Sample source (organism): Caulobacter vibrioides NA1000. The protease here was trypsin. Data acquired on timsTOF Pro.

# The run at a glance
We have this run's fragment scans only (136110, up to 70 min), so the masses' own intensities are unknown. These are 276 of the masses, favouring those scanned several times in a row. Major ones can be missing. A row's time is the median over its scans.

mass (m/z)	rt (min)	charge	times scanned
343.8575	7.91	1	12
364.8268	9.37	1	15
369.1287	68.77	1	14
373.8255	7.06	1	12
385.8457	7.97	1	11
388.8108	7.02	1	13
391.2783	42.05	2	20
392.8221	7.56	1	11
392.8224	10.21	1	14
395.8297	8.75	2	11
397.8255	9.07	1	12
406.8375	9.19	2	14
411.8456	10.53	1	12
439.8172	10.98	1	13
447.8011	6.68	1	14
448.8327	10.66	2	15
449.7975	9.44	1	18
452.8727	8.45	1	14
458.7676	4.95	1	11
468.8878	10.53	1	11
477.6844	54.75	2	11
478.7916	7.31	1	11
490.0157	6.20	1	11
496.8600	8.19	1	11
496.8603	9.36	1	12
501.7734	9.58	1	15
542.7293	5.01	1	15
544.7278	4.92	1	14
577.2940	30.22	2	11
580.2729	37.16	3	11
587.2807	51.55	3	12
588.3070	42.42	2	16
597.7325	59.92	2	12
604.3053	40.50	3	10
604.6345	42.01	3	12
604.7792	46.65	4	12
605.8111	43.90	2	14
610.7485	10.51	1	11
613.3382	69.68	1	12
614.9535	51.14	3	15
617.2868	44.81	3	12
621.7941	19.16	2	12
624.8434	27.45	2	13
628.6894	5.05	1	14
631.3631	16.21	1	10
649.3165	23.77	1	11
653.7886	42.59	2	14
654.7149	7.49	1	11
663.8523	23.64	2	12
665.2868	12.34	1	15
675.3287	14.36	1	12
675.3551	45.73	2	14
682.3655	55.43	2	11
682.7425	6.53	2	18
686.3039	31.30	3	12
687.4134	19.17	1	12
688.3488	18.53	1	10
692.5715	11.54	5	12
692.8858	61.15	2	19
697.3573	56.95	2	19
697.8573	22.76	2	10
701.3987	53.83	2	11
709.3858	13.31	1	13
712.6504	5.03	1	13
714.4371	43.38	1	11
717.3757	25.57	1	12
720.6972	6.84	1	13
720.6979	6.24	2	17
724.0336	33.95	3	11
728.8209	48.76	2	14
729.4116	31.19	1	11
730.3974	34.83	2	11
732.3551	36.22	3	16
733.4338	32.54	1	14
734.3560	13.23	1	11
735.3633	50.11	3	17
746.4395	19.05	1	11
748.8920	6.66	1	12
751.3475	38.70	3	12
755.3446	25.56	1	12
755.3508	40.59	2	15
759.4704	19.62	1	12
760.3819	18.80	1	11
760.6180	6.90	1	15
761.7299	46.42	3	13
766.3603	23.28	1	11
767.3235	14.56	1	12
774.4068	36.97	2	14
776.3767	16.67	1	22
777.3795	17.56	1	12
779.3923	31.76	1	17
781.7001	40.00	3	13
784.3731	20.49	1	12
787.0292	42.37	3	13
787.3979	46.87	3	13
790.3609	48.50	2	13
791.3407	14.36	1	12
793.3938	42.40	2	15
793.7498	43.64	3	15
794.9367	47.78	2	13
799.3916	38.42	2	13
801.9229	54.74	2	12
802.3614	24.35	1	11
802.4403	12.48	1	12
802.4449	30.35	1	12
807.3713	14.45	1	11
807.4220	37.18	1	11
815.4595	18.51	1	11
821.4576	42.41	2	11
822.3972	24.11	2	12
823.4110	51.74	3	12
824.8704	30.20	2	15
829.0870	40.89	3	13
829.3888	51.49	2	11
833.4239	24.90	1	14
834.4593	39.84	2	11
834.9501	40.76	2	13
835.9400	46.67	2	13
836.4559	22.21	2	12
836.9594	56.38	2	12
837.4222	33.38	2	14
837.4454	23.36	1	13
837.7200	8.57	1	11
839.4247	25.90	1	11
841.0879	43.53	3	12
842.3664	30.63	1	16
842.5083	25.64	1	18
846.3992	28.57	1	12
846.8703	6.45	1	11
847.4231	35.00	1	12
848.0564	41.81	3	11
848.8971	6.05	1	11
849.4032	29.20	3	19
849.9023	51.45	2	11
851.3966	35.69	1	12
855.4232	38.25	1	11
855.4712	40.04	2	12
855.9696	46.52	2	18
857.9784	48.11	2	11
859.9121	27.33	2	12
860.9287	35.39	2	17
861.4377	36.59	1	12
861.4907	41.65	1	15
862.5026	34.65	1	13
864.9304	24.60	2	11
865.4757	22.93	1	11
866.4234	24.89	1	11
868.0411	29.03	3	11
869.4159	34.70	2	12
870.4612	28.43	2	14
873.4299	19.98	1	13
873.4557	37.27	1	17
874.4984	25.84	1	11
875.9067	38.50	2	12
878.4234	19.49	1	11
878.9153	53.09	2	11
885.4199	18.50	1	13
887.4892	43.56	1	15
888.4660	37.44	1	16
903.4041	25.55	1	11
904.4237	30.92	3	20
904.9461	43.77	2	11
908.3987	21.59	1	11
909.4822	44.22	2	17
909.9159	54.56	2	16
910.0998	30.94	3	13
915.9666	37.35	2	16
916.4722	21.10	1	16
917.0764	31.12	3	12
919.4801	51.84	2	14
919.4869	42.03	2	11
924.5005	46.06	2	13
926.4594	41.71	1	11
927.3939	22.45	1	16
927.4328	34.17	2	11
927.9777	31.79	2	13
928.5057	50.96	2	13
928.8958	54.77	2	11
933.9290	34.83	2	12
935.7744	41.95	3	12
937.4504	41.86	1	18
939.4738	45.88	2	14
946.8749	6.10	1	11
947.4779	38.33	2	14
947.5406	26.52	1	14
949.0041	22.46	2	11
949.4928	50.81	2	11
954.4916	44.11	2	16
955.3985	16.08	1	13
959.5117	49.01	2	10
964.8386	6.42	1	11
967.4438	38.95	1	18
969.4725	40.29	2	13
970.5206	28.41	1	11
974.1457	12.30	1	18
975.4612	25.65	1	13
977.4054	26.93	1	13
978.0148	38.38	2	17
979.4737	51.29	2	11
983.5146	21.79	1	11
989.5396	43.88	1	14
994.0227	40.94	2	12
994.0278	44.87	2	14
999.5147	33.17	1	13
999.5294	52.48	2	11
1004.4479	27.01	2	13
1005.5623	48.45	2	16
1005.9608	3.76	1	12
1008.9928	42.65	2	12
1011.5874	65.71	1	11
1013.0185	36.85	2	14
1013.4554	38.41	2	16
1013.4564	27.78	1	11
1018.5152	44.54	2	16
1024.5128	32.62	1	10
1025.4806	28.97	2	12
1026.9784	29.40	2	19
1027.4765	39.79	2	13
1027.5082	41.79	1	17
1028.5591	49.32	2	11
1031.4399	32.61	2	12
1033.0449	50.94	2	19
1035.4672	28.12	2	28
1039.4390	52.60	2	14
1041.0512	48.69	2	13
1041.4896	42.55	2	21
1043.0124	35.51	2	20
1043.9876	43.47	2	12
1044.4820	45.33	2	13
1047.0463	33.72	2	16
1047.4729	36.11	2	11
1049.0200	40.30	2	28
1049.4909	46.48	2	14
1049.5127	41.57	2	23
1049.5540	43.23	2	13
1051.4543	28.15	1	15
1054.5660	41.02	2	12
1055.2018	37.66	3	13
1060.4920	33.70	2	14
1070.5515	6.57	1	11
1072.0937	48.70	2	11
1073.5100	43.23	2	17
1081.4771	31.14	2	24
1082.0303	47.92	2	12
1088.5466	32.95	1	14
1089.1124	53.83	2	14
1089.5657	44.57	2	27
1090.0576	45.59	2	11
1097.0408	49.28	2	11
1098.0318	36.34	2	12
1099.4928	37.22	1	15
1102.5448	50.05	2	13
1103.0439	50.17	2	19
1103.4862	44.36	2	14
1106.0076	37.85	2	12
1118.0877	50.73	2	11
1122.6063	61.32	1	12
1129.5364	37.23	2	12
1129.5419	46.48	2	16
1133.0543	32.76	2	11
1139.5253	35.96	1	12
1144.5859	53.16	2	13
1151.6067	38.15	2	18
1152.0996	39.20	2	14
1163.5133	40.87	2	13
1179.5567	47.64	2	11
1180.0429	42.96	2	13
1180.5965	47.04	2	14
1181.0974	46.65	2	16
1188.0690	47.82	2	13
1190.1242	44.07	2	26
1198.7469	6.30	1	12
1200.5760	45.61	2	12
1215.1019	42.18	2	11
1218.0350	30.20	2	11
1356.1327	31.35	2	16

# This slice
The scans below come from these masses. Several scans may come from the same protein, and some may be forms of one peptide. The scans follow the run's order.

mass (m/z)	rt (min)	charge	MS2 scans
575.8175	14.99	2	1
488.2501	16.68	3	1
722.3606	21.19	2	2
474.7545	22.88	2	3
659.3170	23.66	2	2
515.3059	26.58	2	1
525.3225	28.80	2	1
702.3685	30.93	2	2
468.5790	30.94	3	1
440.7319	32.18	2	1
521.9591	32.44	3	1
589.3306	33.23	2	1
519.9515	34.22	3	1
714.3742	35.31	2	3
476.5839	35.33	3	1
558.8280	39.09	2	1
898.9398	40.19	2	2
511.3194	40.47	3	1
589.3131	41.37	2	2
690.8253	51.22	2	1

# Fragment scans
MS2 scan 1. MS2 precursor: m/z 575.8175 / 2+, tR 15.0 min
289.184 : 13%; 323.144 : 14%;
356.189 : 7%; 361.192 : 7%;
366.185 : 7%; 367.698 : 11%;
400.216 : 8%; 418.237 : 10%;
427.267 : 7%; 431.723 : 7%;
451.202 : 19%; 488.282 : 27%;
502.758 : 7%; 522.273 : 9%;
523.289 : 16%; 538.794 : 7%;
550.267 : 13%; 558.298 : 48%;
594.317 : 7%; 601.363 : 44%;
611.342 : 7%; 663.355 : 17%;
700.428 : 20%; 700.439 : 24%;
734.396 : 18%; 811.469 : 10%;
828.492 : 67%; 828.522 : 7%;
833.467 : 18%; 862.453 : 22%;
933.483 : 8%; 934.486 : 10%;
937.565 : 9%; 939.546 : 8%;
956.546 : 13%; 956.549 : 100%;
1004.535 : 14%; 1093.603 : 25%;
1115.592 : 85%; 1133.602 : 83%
Fragment annotation: y3 (289.184), b3 (323.144), QQV internal (356.189), b7++ (367.698), y4-NH3 (400.216), b8++ (431.723), b4 (451.202), y5 (488.282), b10++ (502.758), a5 (522.273), y10-NH3++ (538.794), b5 (550.267), y6 (601.363), b6 (663.355), y7 (700.439), b7 (734.396), y8-NH3 (811.469), y8 (828.492), b8 (862.453), b9 (933.483), y9 (956.549), b10 (1004.535), y10 (1093.603)
Rank 1: GHQQVIAQAAK - near certain
Source protein: Riboflavin biosynthesis protein (CCNA_00740, A0A0H3C659)

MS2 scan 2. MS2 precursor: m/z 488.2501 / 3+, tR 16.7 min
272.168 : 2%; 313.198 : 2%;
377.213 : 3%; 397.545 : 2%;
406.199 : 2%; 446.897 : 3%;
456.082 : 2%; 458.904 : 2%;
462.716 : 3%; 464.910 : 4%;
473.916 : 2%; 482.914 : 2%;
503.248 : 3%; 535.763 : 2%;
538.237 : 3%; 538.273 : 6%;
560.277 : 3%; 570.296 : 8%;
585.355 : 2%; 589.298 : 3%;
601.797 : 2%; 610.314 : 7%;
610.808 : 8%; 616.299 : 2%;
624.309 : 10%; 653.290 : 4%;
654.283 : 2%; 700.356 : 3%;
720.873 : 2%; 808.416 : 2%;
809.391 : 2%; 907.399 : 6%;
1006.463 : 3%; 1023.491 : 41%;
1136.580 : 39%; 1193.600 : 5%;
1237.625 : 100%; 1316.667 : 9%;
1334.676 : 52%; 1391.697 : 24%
Fragment annotation: y2 (272.168), y7++ (462.716), y8-H2O++ (503.248), RDEH internal (538.237), y4 (538.273), y9-NH3++ (560.277), y10-H2O++ (610.314), y10-NH3++ (610.808), y5 (653.290), y6 (809.391), y7-NH3 (907.399), y8-NH3 (1006.463), y8 (1023.491), y9 (1136.580), y10 (1237.625), y11-H2O (1316.667), y11 (1334.676), y12 (1391.697)
Rank 1: AGPTIVDRDEHPR - near certain
Source protein: 3-oxoadipyl-CoA thiolase (CCNA_02490, A0A0H3C9X2)

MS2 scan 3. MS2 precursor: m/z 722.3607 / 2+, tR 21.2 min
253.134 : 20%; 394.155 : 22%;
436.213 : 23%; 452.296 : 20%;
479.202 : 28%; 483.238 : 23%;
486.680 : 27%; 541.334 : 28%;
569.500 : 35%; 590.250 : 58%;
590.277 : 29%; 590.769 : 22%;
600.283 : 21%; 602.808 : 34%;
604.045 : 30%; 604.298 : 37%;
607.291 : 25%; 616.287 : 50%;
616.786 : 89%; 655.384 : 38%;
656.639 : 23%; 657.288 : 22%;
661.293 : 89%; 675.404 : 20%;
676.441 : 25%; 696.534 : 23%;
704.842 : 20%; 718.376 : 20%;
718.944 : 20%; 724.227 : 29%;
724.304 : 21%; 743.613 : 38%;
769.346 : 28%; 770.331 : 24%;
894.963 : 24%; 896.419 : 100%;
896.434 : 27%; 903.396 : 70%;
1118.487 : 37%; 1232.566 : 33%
Fragment annotation: y9-NH3++ (479.202), b6 (541.334), y5 (590.250), y12-H2O++ (607.291), y12++ (616.287), b7 (655.384), y6 (661.293), y8 (903.396), y11 (1118.487)
Rank 1: IVLGSANQAGEDNR - very likely
Source protein: 3-oxoadipyl-CoA thiolase (CCNA_02490, A0A0H3C9X2)

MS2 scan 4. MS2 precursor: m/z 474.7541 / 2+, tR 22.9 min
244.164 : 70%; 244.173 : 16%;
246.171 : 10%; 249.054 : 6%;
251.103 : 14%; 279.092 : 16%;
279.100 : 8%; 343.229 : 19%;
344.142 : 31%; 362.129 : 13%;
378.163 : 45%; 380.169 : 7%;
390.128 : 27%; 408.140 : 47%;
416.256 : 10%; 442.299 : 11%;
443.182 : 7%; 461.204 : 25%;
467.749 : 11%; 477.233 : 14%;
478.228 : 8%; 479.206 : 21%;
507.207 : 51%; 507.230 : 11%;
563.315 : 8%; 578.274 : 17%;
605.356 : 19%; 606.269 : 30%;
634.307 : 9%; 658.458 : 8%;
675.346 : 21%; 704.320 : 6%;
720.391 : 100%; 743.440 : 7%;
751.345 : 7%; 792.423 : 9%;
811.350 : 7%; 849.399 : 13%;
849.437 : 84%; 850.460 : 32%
Fragment annotation: y2 (244.164), y3 (343.229), b3 (344.142), DYV internal (378.163), EDY-H2O internal (390.128), EDY internal (408.140), y4 (442.299), DYVV internal (477.233), a4 (479.206), b4 (507.207), a5 (578.274), y5 (605.356), b5 (606.269), y6 (720.391), y7 (849.437)
Rank 1: VEDYVVPK - near certain
Source protein: Riboflavin biosynthesis protein (CCNA_00740, A0A0H3C659)

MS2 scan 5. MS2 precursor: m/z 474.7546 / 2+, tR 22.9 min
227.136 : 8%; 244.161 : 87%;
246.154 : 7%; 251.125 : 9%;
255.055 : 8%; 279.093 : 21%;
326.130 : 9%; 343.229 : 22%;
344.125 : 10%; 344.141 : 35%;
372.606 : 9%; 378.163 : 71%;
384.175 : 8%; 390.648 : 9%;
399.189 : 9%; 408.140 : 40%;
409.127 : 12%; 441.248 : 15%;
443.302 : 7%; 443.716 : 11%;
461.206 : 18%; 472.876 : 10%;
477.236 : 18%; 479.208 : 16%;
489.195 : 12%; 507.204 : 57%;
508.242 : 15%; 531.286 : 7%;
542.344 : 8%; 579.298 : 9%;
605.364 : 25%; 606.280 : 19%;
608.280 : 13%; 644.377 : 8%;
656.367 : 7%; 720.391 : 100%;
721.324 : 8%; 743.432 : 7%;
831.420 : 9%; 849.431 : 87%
Same precursor as scan 4 and at about the same time. The peaks in common include that scan's b3, b4, b5, y2, y3, y5, y6 and y7.
Fragment annotation: y2-NH3 (227.136), y2 (244.161), DY internal (279.093), b3-H2O (326.130), y3 (343.229), b3 (344.141), DYV internal (378.163), EDY internal (408.140), a4 (479.208), b4-H2O (489.195), b4 (507.204), y5 (605.364), b5 (606.280), y6 (720.391), y7-H2O (831.420), y7 (849.431)
Rank 1: VEDYVVPK - near certain
Source protein: Riboflavin biosynthesis protein (CCNA_00740, A0A0H3C659)

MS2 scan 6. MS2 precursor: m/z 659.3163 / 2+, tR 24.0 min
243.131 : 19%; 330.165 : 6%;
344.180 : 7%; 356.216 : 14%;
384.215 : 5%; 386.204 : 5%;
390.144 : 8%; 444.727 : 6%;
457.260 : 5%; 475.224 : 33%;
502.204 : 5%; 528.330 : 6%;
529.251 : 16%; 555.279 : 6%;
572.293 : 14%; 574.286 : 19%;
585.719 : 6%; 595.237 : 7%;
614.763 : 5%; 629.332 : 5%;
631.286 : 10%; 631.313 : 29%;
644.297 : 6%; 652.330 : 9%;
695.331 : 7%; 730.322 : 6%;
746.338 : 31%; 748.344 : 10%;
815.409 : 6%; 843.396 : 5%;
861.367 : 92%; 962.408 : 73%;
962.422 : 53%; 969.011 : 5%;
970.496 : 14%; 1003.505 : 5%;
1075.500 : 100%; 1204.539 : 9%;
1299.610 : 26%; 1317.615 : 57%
Fragment annotation: b2 (243.131), ITD internal (330.165), EIT internal (344.180), b3 (356.216), b4 (457.260), y4 (475.224), y10-H2O++ (529.251), b5 (572.293), y5 (574.286), y6 (631.313), y7 (746.338), a8 (815.409), b8 (843.396), y8 (861.367), y9 (962.422), y10 (1075.500), y11 (1204.539), p (1317.615)
Rank 1: IEITDDGVGQDR - near certain
Source protein: Photosensory histidine protein kinase LovK (lovK, A0A0H3C379)

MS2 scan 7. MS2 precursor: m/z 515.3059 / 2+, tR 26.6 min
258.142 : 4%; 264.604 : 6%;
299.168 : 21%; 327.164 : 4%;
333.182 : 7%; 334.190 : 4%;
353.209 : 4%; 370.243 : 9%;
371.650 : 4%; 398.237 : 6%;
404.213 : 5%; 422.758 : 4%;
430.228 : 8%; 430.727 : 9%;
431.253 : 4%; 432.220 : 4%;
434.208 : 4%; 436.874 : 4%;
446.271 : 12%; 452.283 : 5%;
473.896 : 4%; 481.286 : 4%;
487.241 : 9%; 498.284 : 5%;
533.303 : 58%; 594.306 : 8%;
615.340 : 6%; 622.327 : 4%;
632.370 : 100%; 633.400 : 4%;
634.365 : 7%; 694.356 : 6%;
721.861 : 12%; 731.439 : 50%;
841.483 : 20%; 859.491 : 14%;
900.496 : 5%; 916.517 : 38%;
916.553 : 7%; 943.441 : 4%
Fragment annotation: SLG internal (258.142), b3 (299.168), y3 (333.182), a4 (370.243), b4 (398.237), y4 (446.271), y5 (533.303), y6-NH3 (615.340), y6 (632.370), y7 (731.439), y8-H2O (841.483), y8 (859.491), y9 (916.517)
Rank 1: IGQVVSLGTR - near certain
Source protein: Hot dog superfamily protein (CCNA_00216, A0A0H3C5E6)

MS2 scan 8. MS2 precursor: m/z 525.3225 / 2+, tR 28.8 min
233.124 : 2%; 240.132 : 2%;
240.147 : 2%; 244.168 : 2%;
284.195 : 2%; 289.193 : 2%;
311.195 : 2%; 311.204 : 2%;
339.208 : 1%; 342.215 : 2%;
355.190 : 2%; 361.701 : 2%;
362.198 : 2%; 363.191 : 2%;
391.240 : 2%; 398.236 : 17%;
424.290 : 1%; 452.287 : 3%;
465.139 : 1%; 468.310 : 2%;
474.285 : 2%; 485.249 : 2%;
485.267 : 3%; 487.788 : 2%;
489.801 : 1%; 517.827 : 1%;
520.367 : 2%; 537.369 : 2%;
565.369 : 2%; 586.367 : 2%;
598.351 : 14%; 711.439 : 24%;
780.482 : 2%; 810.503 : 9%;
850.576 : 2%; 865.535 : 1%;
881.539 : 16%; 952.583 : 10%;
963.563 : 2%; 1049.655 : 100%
Fragment annotation: b3 (240.132), y2 (244.168), AVL internal (284.195), a4 (311.204), b4 (339.208), y4 (398.236), a5 (424.290), b5 (452.287), y5 (485.267), a6 (537.369), b6 (565.369), y6 (598.351), y7 (711.439), y8 (810.503), y9 (881.539), y10 (952.583)
Rank 1: PAAVLLSPGPK - near certain
Source protein: Anthranilate synthase component II/para-aminobenzoate synthase glutamine amidotransferase component II (CCNA_01974, A0A0H3C7W3)

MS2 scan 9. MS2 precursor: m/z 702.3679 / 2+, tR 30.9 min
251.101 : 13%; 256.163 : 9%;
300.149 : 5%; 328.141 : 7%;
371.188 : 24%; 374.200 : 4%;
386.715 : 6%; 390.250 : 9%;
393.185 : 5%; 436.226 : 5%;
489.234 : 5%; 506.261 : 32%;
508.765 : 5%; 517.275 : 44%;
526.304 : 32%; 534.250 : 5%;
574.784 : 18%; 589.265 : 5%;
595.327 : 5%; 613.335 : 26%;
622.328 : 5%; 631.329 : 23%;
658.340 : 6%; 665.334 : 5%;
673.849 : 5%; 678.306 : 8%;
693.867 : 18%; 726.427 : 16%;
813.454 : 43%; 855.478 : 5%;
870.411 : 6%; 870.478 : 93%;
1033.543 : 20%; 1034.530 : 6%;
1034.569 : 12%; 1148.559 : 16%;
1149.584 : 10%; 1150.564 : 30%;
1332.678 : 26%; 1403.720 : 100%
Fragment annotation: b3 (256.163), b4 (371.188), a5 (506.261), y9-NH3++ (508.765), y9++ (517.275), y4 (526.304), b5 (534.250), y10++ (574.784), y5-H2O (595.327), y5 (613.335), y11-H2O++ (622.328), y11++ (631.329), y12-NH3++ (658.340), b7 (678.306), y6 (726.427), y7 (813.454), y8 (870.478), y9 (1033.543), y10 (1148.559), y12 (1332.678), p (1403.720)
Rank 1: AALDYGSLSHLTR - near certain
Source protein: tRNA (cytidine(34)-2'-O)-methyltransferase (trmL, A0A0H3C4U6)

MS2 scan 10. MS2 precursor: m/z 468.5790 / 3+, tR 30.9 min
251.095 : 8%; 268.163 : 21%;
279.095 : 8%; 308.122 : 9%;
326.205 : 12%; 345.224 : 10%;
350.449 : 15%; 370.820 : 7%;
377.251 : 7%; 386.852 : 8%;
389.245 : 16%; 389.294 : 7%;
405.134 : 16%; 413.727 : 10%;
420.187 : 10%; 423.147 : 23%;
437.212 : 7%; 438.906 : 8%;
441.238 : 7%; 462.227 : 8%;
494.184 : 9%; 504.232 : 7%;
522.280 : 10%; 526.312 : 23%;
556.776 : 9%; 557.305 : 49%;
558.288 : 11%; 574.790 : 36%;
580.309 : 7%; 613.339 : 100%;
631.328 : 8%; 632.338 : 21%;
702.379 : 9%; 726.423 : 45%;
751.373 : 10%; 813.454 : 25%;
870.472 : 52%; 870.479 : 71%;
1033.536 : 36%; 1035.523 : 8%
Same neutral mass as scan 9, in a different charge state and at about the same time. Recurring here: scan 9's y4, y5, y6, y7, y8, y9, y10++ and y11++.
Fragment annotation: DY internal (279.095), YGS internal (308.122), y3 (389.245), DYGS internal (423.147), y4 (526.312), y10++ (574.790), y5 (613.339), y11++ (631.328), y6 (726.423), y7 (813.454), y8 (870.479), y9 (1033.536)
Rank 1: AALDYGSLSHLTR - near certain
Source protein: tRNA (cytidine(34)-2'-O)-methyltransferase (trmL, A0A0H3C4U6)

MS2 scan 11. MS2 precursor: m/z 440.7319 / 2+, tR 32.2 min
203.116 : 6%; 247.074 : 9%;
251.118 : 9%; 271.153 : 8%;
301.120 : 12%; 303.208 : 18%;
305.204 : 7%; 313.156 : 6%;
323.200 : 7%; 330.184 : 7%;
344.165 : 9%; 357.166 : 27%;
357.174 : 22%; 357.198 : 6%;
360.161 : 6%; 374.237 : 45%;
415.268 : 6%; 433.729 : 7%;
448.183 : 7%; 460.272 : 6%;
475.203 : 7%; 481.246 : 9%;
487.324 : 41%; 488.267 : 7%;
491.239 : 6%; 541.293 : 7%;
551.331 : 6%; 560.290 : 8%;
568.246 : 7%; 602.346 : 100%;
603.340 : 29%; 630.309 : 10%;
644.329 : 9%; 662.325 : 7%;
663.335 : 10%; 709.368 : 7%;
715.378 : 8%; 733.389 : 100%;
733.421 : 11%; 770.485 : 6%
Fragment annotation: MD internal (247.074), a2 (251.118), y3 (303.208), DLAG internal (357.174), y4 (374.237), y5 (487.324), y6 (602.346), y7-H2O (715.378), y7 (733.389)
Rank 1: FMDLAGVK - near certain
Source protein: Anthranilate synthase component II/para-aminobenzoate synthase glutamine amidotransferase component II (CCNA_01974, A0A0H3C7W3)

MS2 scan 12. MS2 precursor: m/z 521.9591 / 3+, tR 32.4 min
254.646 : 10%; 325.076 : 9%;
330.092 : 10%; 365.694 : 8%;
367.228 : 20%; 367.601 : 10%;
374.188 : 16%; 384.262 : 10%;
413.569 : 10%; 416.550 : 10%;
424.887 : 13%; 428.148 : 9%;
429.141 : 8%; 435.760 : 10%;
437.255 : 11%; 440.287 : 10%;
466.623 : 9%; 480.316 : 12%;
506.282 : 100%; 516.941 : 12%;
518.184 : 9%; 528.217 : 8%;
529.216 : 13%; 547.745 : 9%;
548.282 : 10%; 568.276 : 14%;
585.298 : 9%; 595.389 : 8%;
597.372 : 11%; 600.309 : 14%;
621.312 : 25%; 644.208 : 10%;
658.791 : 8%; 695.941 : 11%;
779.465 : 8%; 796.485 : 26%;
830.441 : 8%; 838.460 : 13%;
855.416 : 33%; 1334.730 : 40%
Fragment annotation: b4 (440.287), PLGVI internal (480.316), y4 (506.282), y5 (621.312), b8-NH3 (779.465), b8 (796.485), y7 (855.416), y12 (1334.730)
Rank 1: KTPLGVISFDPHPR - very likely
Source protein: Riboflavin biosynthesis protein (CCNA_00740, A0A0H3C659)

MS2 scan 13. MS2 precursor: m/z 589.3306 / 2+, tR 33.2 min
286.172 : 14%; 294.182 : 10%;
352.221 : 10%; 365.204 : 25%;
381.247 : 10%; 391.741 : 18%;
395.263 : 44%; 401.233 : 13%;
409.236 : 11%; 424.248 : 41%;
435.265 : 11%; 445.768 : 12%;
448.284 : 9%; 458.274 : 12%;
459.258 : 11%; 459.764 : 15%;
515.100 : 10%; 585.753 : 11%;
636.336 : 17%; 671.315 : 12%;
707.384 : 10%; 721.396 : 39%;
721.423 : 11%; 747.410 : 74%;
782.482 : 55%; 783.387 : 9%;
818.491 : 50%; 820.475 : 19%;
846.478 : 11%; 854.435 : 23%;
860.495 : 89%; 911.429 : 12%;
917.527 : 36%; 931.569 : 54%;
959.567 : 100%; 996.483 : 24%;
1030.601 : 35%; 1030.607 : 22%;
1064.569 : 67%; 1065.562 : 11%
Fragment annotation: b4 (395.263), y7 (783.387), y8 (854.435), b8 (860.495), a9 (931.569), b9 (959.567), b10 (1030.607), y10 (1064.569)
Rank 1: LPLAIHTNVAE - near certain
Source protein: Nucleotidyltransferase-like domain-containing protein (CCNA_00992, A0A0H3C579)

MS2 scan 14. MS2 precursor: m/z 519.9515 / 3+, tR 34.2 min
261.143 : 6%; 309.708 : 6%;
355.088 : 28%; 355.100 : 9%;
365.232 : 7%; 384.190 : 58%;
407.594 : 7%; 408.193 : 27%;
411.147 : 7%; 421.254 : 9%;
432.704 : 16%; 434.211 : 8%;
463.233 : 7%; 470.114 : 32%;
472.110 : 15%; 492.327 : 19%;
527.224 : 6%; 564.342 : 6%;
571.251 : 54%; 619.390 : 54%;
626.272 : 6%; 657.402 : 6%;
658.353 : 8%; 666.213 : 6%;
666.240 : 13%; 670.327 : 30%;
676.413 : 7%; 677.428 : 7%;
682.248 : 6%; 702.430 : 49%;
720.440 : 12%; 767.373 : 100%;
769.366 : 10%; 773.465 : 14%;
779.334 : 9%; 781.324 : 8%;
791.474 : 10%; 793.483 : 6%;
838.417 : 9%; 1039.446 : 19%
Fragment annotation: y6++ (384.190), y3 (408.193), b4 (421.254), y4 (571.251), b6 (619.390), y5 (670.327), b7-H2O (702.430), b7 (720.440), y6 (767.373), b8-H2O (773.465), b8 (791.474), y7 (838.417)
Rank 1: LHLGVVTAPVYC[Carbamidomethyl]TK - near certain
Source protein: Ribonuclease D (CCNA_03717, A0A0H3CFR3)

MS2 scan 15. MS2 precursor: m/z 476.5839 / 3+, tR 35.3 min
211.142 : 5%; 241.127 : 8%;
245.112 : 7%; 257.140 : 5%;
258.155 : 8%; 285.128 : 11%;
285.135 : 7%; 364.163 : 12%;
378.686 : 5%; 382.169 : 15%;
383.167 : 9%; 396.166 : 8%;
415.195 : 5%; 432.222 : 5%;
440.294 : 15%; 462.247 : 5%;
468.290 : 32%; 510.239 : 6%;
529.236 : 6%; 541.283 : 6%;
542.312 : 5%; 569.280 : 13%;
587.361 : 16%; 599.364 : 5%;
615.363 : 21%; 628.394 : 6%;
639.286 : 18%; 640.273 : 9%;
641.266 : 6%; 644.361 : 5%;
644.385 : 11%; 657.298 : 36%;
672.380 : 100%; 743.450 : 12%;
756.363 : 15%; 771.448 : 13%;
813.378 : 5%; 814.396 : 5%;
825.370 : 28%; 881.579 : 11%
Fragment annotation: PI internal (211.142), b2-NH3 (241.127), y2 (245.112), FH-CO internal (257.140), b2 (258.155), FH internal (285.135), y3-H2O (364.163), y6++ (378.686), y3 (382.169), FGVQ internal (432.222), a4 (440.294), b4 (468.290), y4 (529.236), a5 (587.361), b5 (615.363), y5-H2O (639.286), y5-NH3 (640.273), a6 (644.385), y5 (657.298), b6 (672.380), a7 (743.450), y6 (756.363), b7 (771.448), y7 (813.378)
Rank 1: TRPIFGVQFHPE - near certain
Source protein: Anthranilate synthase component II/para-aminobenzoate synthase glutamine amidotransferase component II (CCNA_01974, A0A0H3C7W3)

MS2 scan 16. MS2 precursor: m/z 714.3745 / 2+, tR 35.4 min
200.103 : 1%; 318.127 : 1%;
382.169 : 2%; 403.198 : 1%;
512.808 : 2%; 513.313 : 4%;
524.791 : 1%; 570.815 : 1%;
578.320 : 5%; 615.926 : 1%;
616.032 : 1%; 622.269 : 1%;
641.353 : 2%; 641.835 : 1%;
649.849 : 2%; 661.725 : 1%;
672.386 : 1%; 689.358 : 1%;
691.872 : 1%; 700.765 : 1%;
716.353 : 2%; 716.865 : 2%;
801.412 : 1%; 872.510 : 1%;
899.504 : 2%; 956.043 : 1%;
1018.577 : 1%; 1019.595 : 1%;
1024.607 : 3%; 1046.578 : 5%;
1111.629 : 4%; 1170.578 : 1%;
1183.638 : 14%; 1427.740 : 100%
Fragment annotation: y3 (382.169), b6 (672.386), b8 (899.504), a9 (1018.577), b9 (1046.578), y10 (1170.578), b10 (1183.638), p (1427.740)
Rank 1: TRPIFGVQFHPE - likely
Source protein: Anthranilate synthase component II/para-aminobenzoate synthase glutamine amidotransferase component II (CCNA_01974, A0A0H3C7W3), if the peptide is right

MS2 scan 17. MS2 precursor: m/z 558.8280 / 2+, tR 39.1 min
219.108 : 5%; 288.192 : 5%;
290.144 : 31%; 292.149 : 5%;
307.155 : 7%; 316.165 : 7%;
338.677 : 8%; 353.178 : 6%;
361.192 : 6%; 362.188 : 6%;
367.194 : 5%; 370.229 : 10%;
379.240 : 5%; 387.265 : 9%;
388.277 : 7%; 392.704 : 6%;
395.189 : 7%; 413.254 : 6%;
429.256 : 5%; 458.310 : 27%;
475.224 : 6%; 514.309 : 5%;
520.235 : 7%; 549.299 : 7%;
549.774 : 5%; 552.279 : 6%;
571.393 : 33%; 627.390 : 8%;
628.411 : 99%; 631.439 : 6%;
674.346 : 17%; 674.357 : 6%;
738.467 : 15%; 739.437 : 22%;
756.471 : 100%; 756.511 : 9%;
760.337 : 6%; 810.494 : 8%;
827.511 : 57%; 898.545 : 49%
Fragment annotation: b3 (290.144), b4 (361.192), y7-NH3++ (370.229), y3 (387.265), y4 (458.310), y5 (571.393), y6 (628.411), y7-NH3 (739.437), y7 (756.471), y8-NH3 (810.494), y8 (827.511), y9 (898.545)
Rank 1: AFAAQGLAVLR - near certain
Source protein: 3-oxoadipyl-CoA thiolase (CCNA_02490, A0A0H3C9X2)

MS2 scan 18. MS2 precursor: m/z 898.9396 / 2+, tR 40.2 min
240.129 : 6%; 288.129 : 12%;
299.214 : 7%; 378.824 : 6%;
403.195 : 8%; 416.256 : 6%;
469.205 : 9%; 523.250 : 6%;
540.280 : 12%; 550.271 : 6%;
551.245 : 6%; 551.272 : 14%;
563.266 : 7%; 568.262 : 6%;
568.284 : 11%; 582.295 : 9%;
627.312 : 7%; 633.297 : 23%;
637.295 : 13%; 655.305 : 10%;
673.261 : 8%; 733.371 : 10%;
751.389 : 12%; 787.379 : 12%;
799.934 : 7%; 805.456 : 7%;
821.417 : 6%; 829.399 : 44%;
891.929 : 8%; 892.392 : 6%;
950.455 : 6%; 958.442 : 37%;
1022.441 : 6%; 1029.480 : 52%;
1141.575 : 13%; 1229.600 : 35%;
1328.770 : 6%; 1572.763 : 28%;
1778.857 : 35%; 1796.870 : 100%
Fragment annotation: b4 (469.205), b5-H2O (550.271), y12-NH3++ (563.266), a6 (627.312), b6-H2O (637.295), b6 (655.305), b8-H2O (821.417), y9 (829.399), b9-H2O (950.455), y10 (958.442), y11 (1029.480), y13 (1229.600), p (1796.870)
Rank 1: YGFTVSIAEPVAGGDGEK - very likely
Source protein: Riboflavin biosynthesis protein (CCNA_00740, A0A0H3C659)

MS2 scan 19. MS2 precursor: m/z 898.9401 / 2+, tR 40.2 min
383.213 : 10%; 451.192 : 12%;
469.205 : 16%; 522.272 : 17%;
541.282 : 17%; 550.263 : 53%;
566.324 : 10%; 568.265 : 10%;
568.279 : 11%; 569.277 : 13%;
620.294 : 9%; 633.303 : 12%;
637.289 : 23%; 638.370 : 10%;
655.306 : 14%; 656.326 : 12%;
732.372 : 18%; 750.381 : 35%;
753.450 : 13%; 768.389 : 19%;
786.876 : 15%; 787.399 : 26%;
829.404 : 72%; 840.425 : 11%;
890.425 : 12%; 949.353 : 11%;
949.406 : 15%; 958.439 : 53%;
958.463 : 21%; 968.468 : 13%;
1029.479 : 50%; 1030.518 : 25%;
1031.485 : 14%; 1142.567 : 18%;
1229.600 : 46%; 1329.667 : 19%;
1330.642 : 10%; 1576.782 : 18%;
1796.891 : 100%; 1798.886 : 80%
The same precursor as scan 18 and at about the same time. Recurring here: that scan's b4, b6, y9, y10, y11 and y13.
Fragment annotation: b4-H2O (451.192), b4 (469.205), b5-H2O (550.263), b5 (568.279), b6-H2O (637.289), b6 (655.306), y14-NH3++ (656.326), b7-H2O (750.381), b7 (768.389), y9 (829.404), p-NH3++ (890.425), y10 (958.439), b9 (968.468), y11 (1029.479), y12 (1142.567), y13 (1229.600), y16 (1576.782)
Rank 1: YGFTVSIAEPVAGGDGEK - very likely
Source protein: Riboflavin biosynthesis protein (CCNA_00740, A0A0H3C659)

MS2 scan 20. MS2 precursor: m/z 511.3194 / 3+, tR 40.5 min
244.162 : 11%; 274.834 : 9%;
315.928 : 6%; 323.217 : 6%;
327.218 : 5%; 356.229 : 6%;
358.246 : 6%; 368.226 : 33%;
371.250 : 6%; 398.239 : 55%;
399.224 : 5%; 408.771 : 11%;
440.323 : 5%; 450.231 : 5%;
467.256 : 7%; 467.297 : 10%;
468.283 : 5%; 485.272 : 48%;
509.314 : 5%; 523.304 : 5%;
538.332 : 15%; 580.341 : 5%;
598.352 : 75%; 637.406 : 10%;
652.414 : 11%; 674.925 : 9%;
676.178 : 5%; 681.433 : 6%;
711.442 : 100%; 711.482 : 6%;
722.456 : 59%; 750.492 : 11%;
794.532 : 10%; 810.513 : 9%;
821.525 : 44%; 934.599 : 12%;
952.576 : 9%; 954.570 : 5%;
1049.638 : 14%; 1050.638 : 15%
Compared with scan 8, this peptide measures about 482.31 Da heavier. Shared peaks include scan 8's y2, y4, y5, y6, y7, y8 and y10. Moved by the same mass: that scan's b4 to 821.525 (b9 here), b5 to 934.599 (b10 here).
Fragment annotation: y2 (244.162), y7++ (356.229), y4 (398.239), y5-H2O (467.256), y10-NH3++ (468.283), y5 (485.272), y6-H2O (580.341), y6 (598.352), y13-NH3++ (637.406), y7 (711.442), b8 (722.456), y8 (810.513), b9 (821.525), b10 (934.599), y10 (952.576), y11 (1049.638), y11 isotope (1050.638)
Rank 1: ALGLKPAAVLLSPGPK - near certain
Source protein: Anthranilate synthase component II/para-aminobenzoate synthase glutamine amidotransferase component II (CCNA_01974, A0A0H3C7W3)

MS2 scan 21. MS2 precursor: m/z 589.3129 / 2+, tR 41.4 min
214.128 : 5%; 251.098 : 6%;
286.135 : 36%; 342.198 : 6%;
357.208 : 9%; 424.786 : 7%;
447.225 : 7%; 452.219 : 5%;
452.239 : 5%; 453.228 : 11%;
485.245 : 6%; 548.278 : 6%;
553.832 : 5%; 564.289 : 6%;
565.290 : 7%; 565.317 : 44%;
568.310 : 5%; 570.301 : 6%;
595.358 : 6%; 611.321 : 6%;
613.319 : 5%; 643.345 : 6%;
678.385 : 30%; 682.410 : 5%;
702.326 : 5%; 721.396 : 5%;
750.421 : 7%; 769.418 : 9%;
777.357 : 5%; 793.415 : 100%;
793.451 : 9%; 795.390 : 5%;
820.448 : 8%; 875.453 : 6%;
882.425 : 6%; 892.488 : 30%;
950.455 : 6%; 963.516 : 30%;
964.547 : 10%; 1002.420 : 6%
Fragment annotation: b3 (286.135), DLL internal (342.198), y3 (452.219), y4-NH3 (548.278), y4 (565.317), b6 (613.319), y5 (678.385), y6 (793.415), y7-NH3 (875.453), y7 (892.488), y8 (963.516)
Rank 1: DVAVDLLNYR - near certain
Source protein: Photosensory histidine protein kinase LovK (lovK, A0A0H3C379)

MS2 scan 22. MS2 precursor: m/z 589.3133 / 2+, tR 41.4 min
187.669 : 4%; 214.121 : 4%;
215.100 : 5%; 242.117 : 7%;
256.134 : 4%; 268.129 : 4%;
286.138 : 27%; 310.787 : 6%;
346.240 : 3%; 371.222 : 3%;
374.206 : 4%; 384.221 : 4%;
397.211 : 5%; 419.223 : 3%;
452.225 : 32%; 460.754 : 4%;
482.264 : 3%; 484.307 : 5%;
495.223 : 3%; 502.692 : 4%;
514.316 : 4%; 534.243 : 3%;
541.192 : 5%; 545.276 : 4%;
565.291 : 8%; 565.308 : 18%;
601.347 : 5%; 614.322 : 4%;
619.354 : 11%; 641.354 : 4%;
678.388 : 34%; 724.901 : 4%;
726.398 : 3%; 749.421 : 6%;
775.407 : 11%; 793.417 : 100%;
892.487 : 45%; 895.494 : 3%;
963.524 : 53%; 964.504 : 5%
The same precursor as scan 21 and at about the same time. Shared peaks include that scan's b3, y3, y4, y5, y6, y7 and y8.
Fragment annotation: b2 (215.100), b3-H2O (268.129), b3 (286.138), y6++ (397.211), y3 (452.225), y8++ (482.264), y4 (565.308), y5 (678.388), b7 (726.398), y6-H2O (775.407), y6 (793.417), y7 (892.487), y8 (963.524)
Rank 1: DVAVDLLNYR - near certain
Source protein: Photosensory histidine protein kinase LovK (lovK, A0A0H3C379)

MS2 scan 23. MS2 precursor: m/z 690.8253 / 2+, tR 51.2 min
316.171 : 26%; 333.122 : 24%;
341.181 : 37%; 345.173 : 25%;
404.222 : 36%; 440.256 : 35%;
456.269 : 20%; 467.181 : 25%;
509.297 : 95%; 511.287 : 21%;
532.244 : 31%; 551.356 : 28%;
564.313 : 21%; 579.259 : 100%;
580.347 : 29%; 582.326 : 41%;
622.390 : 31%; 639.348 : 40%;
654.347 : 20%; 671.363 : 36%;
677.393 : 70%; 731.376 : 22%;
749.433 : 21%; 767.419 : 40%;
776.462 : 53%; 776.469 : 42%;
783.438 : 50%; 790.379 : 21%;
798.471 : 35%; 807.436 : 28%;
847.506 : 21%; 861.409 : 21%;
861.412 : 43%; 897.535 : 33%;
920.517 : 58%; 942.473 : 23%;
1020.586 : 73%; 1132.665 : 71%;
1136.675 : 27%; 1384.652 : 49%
Fragment annotation: b3 (333.122), b8 (790.379), b9 (861.412)
Rank 1: SMNLATTAAMALGE - toss-up
Source protein: tRNA (cytidine(34)-2'-O)-methyltransferase (trmL, A0A0H3C4U6), if the peptide is right

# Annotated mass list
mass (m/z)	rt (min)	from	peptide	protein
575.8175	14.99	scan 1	GHQQVIAQAAK	Riboflavin biosynthesis protein (A0A0H3C659)
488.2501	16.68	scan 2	AGPTIVDRDEHPR	3-oxoadipyl-CoA thiolase (A0A0H3C9X2)
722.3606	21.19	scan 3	IVLGSANQAGEDNR	3-oxoadipyl-CoA thiolase (A0A0H3C9X2)
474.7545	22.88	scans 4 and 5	VEDYVVPK	Riboflavin biosynthesis protein (A0A0H3C659)
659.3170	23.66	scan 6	IEITDDGVGQDR	lovK
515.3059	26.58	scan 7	IGQVVSLGTR	Hot dog superfamily protein (A0A0H3C5E6)
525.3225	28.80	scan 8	PAAVLLSPGPK	Anthranilate synthase component II/para-aminobenzoate synthase glutamine amidotransferase component II (A0A0H3C7W3)
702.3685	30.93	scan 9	AALDYGSLSHLTR	trmL
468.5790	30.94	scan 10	AALDYGSLSHLTR	trmL
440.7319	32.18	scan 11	FMDLAGVK	Anthranilate synthase component II/para-aminobenzoate synthase glutamine amidotransferase component II (A0A0H3C7W3)
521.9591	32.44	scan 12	KTPLGVISFDPHPR	Riboflavin biosynthesis protein (A0A0H3C659)
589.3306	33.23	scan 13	LPLAIHTNVAE	Nucleotidyltransferase-like domain-containing protein (A0A0H3C579)
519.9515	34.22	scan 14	LHLGVVTAPVYC[Carbamidomethyl]TK	Ribonuclease D (A0A0H3CFR3)
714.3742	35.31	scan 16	TRPIFGVQFHPE (uncertain)	Anthranilate synthase component II/para-aminobenzoate synthase glutamine amidotransferase component II (A0A0H3C7W3), if the peptide is right
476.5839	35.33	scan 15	TRPIFGVQFHPE	Anthranilate synthase component II/para-aminobenzoate synthase glutamine amidotransferase component II (A0A0H3C7W3)
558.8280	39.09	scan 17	AFAAQGLAVLR	3-oxoadipyl-CoA thiolase (A0A0H3C9X2)
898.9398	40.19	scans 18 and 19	YGFTVSIAEPVAGGDGEK	Riboflavin biosynthesis protein (A0A0H3C659)
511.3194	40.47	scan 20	ALGLKPAAVLLSPGPK	Anthranilate synthase component II/para-aminobenzoate synthase glutamine amidotransferase component II (A0A0H3C7W3)
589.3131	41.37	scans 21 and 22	DVAVDLLNYR	lovK
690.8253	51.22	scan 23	SMNLATTAAMALGE (uncertain)	trmL, if the peptide is right

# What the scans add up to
- Scans 1, 4, 5, 12, 18 and 19: 4 peptides of Riboflavin biosynthesis protein (CCNA_00740, A0A0H3C659). These scans cover residues 32-42, 48-61, 148-165 and 216-223 of its 313 residues.
- Scans 2, 3 and 17: 3 peptides of 3-oxoadipyl-CoA thiolase (CCNA_02490, A0A0H3C9X2). These scans cover residues 52-65, 214-226 and 323-333 of its 399 residues.
- Scans 6, 21 and 22: 2 peptides of Photosensory histidine protein kinase LovK (lovK, A0A0H3C379). These scans cover residues 95-104 and 313-324 of its 368 residues.
- Scans 8, 11, 15 and 20: 4 peptides of Anthranilate synthase component II/para-aminobenzoate synthase glutamine amidotransferase component II (CCNA_01974, A0A0H3C7W3). These scans cover residues 39-54, 159-170 and 184-191 of its 198 residues. Scan 16 may belong here too.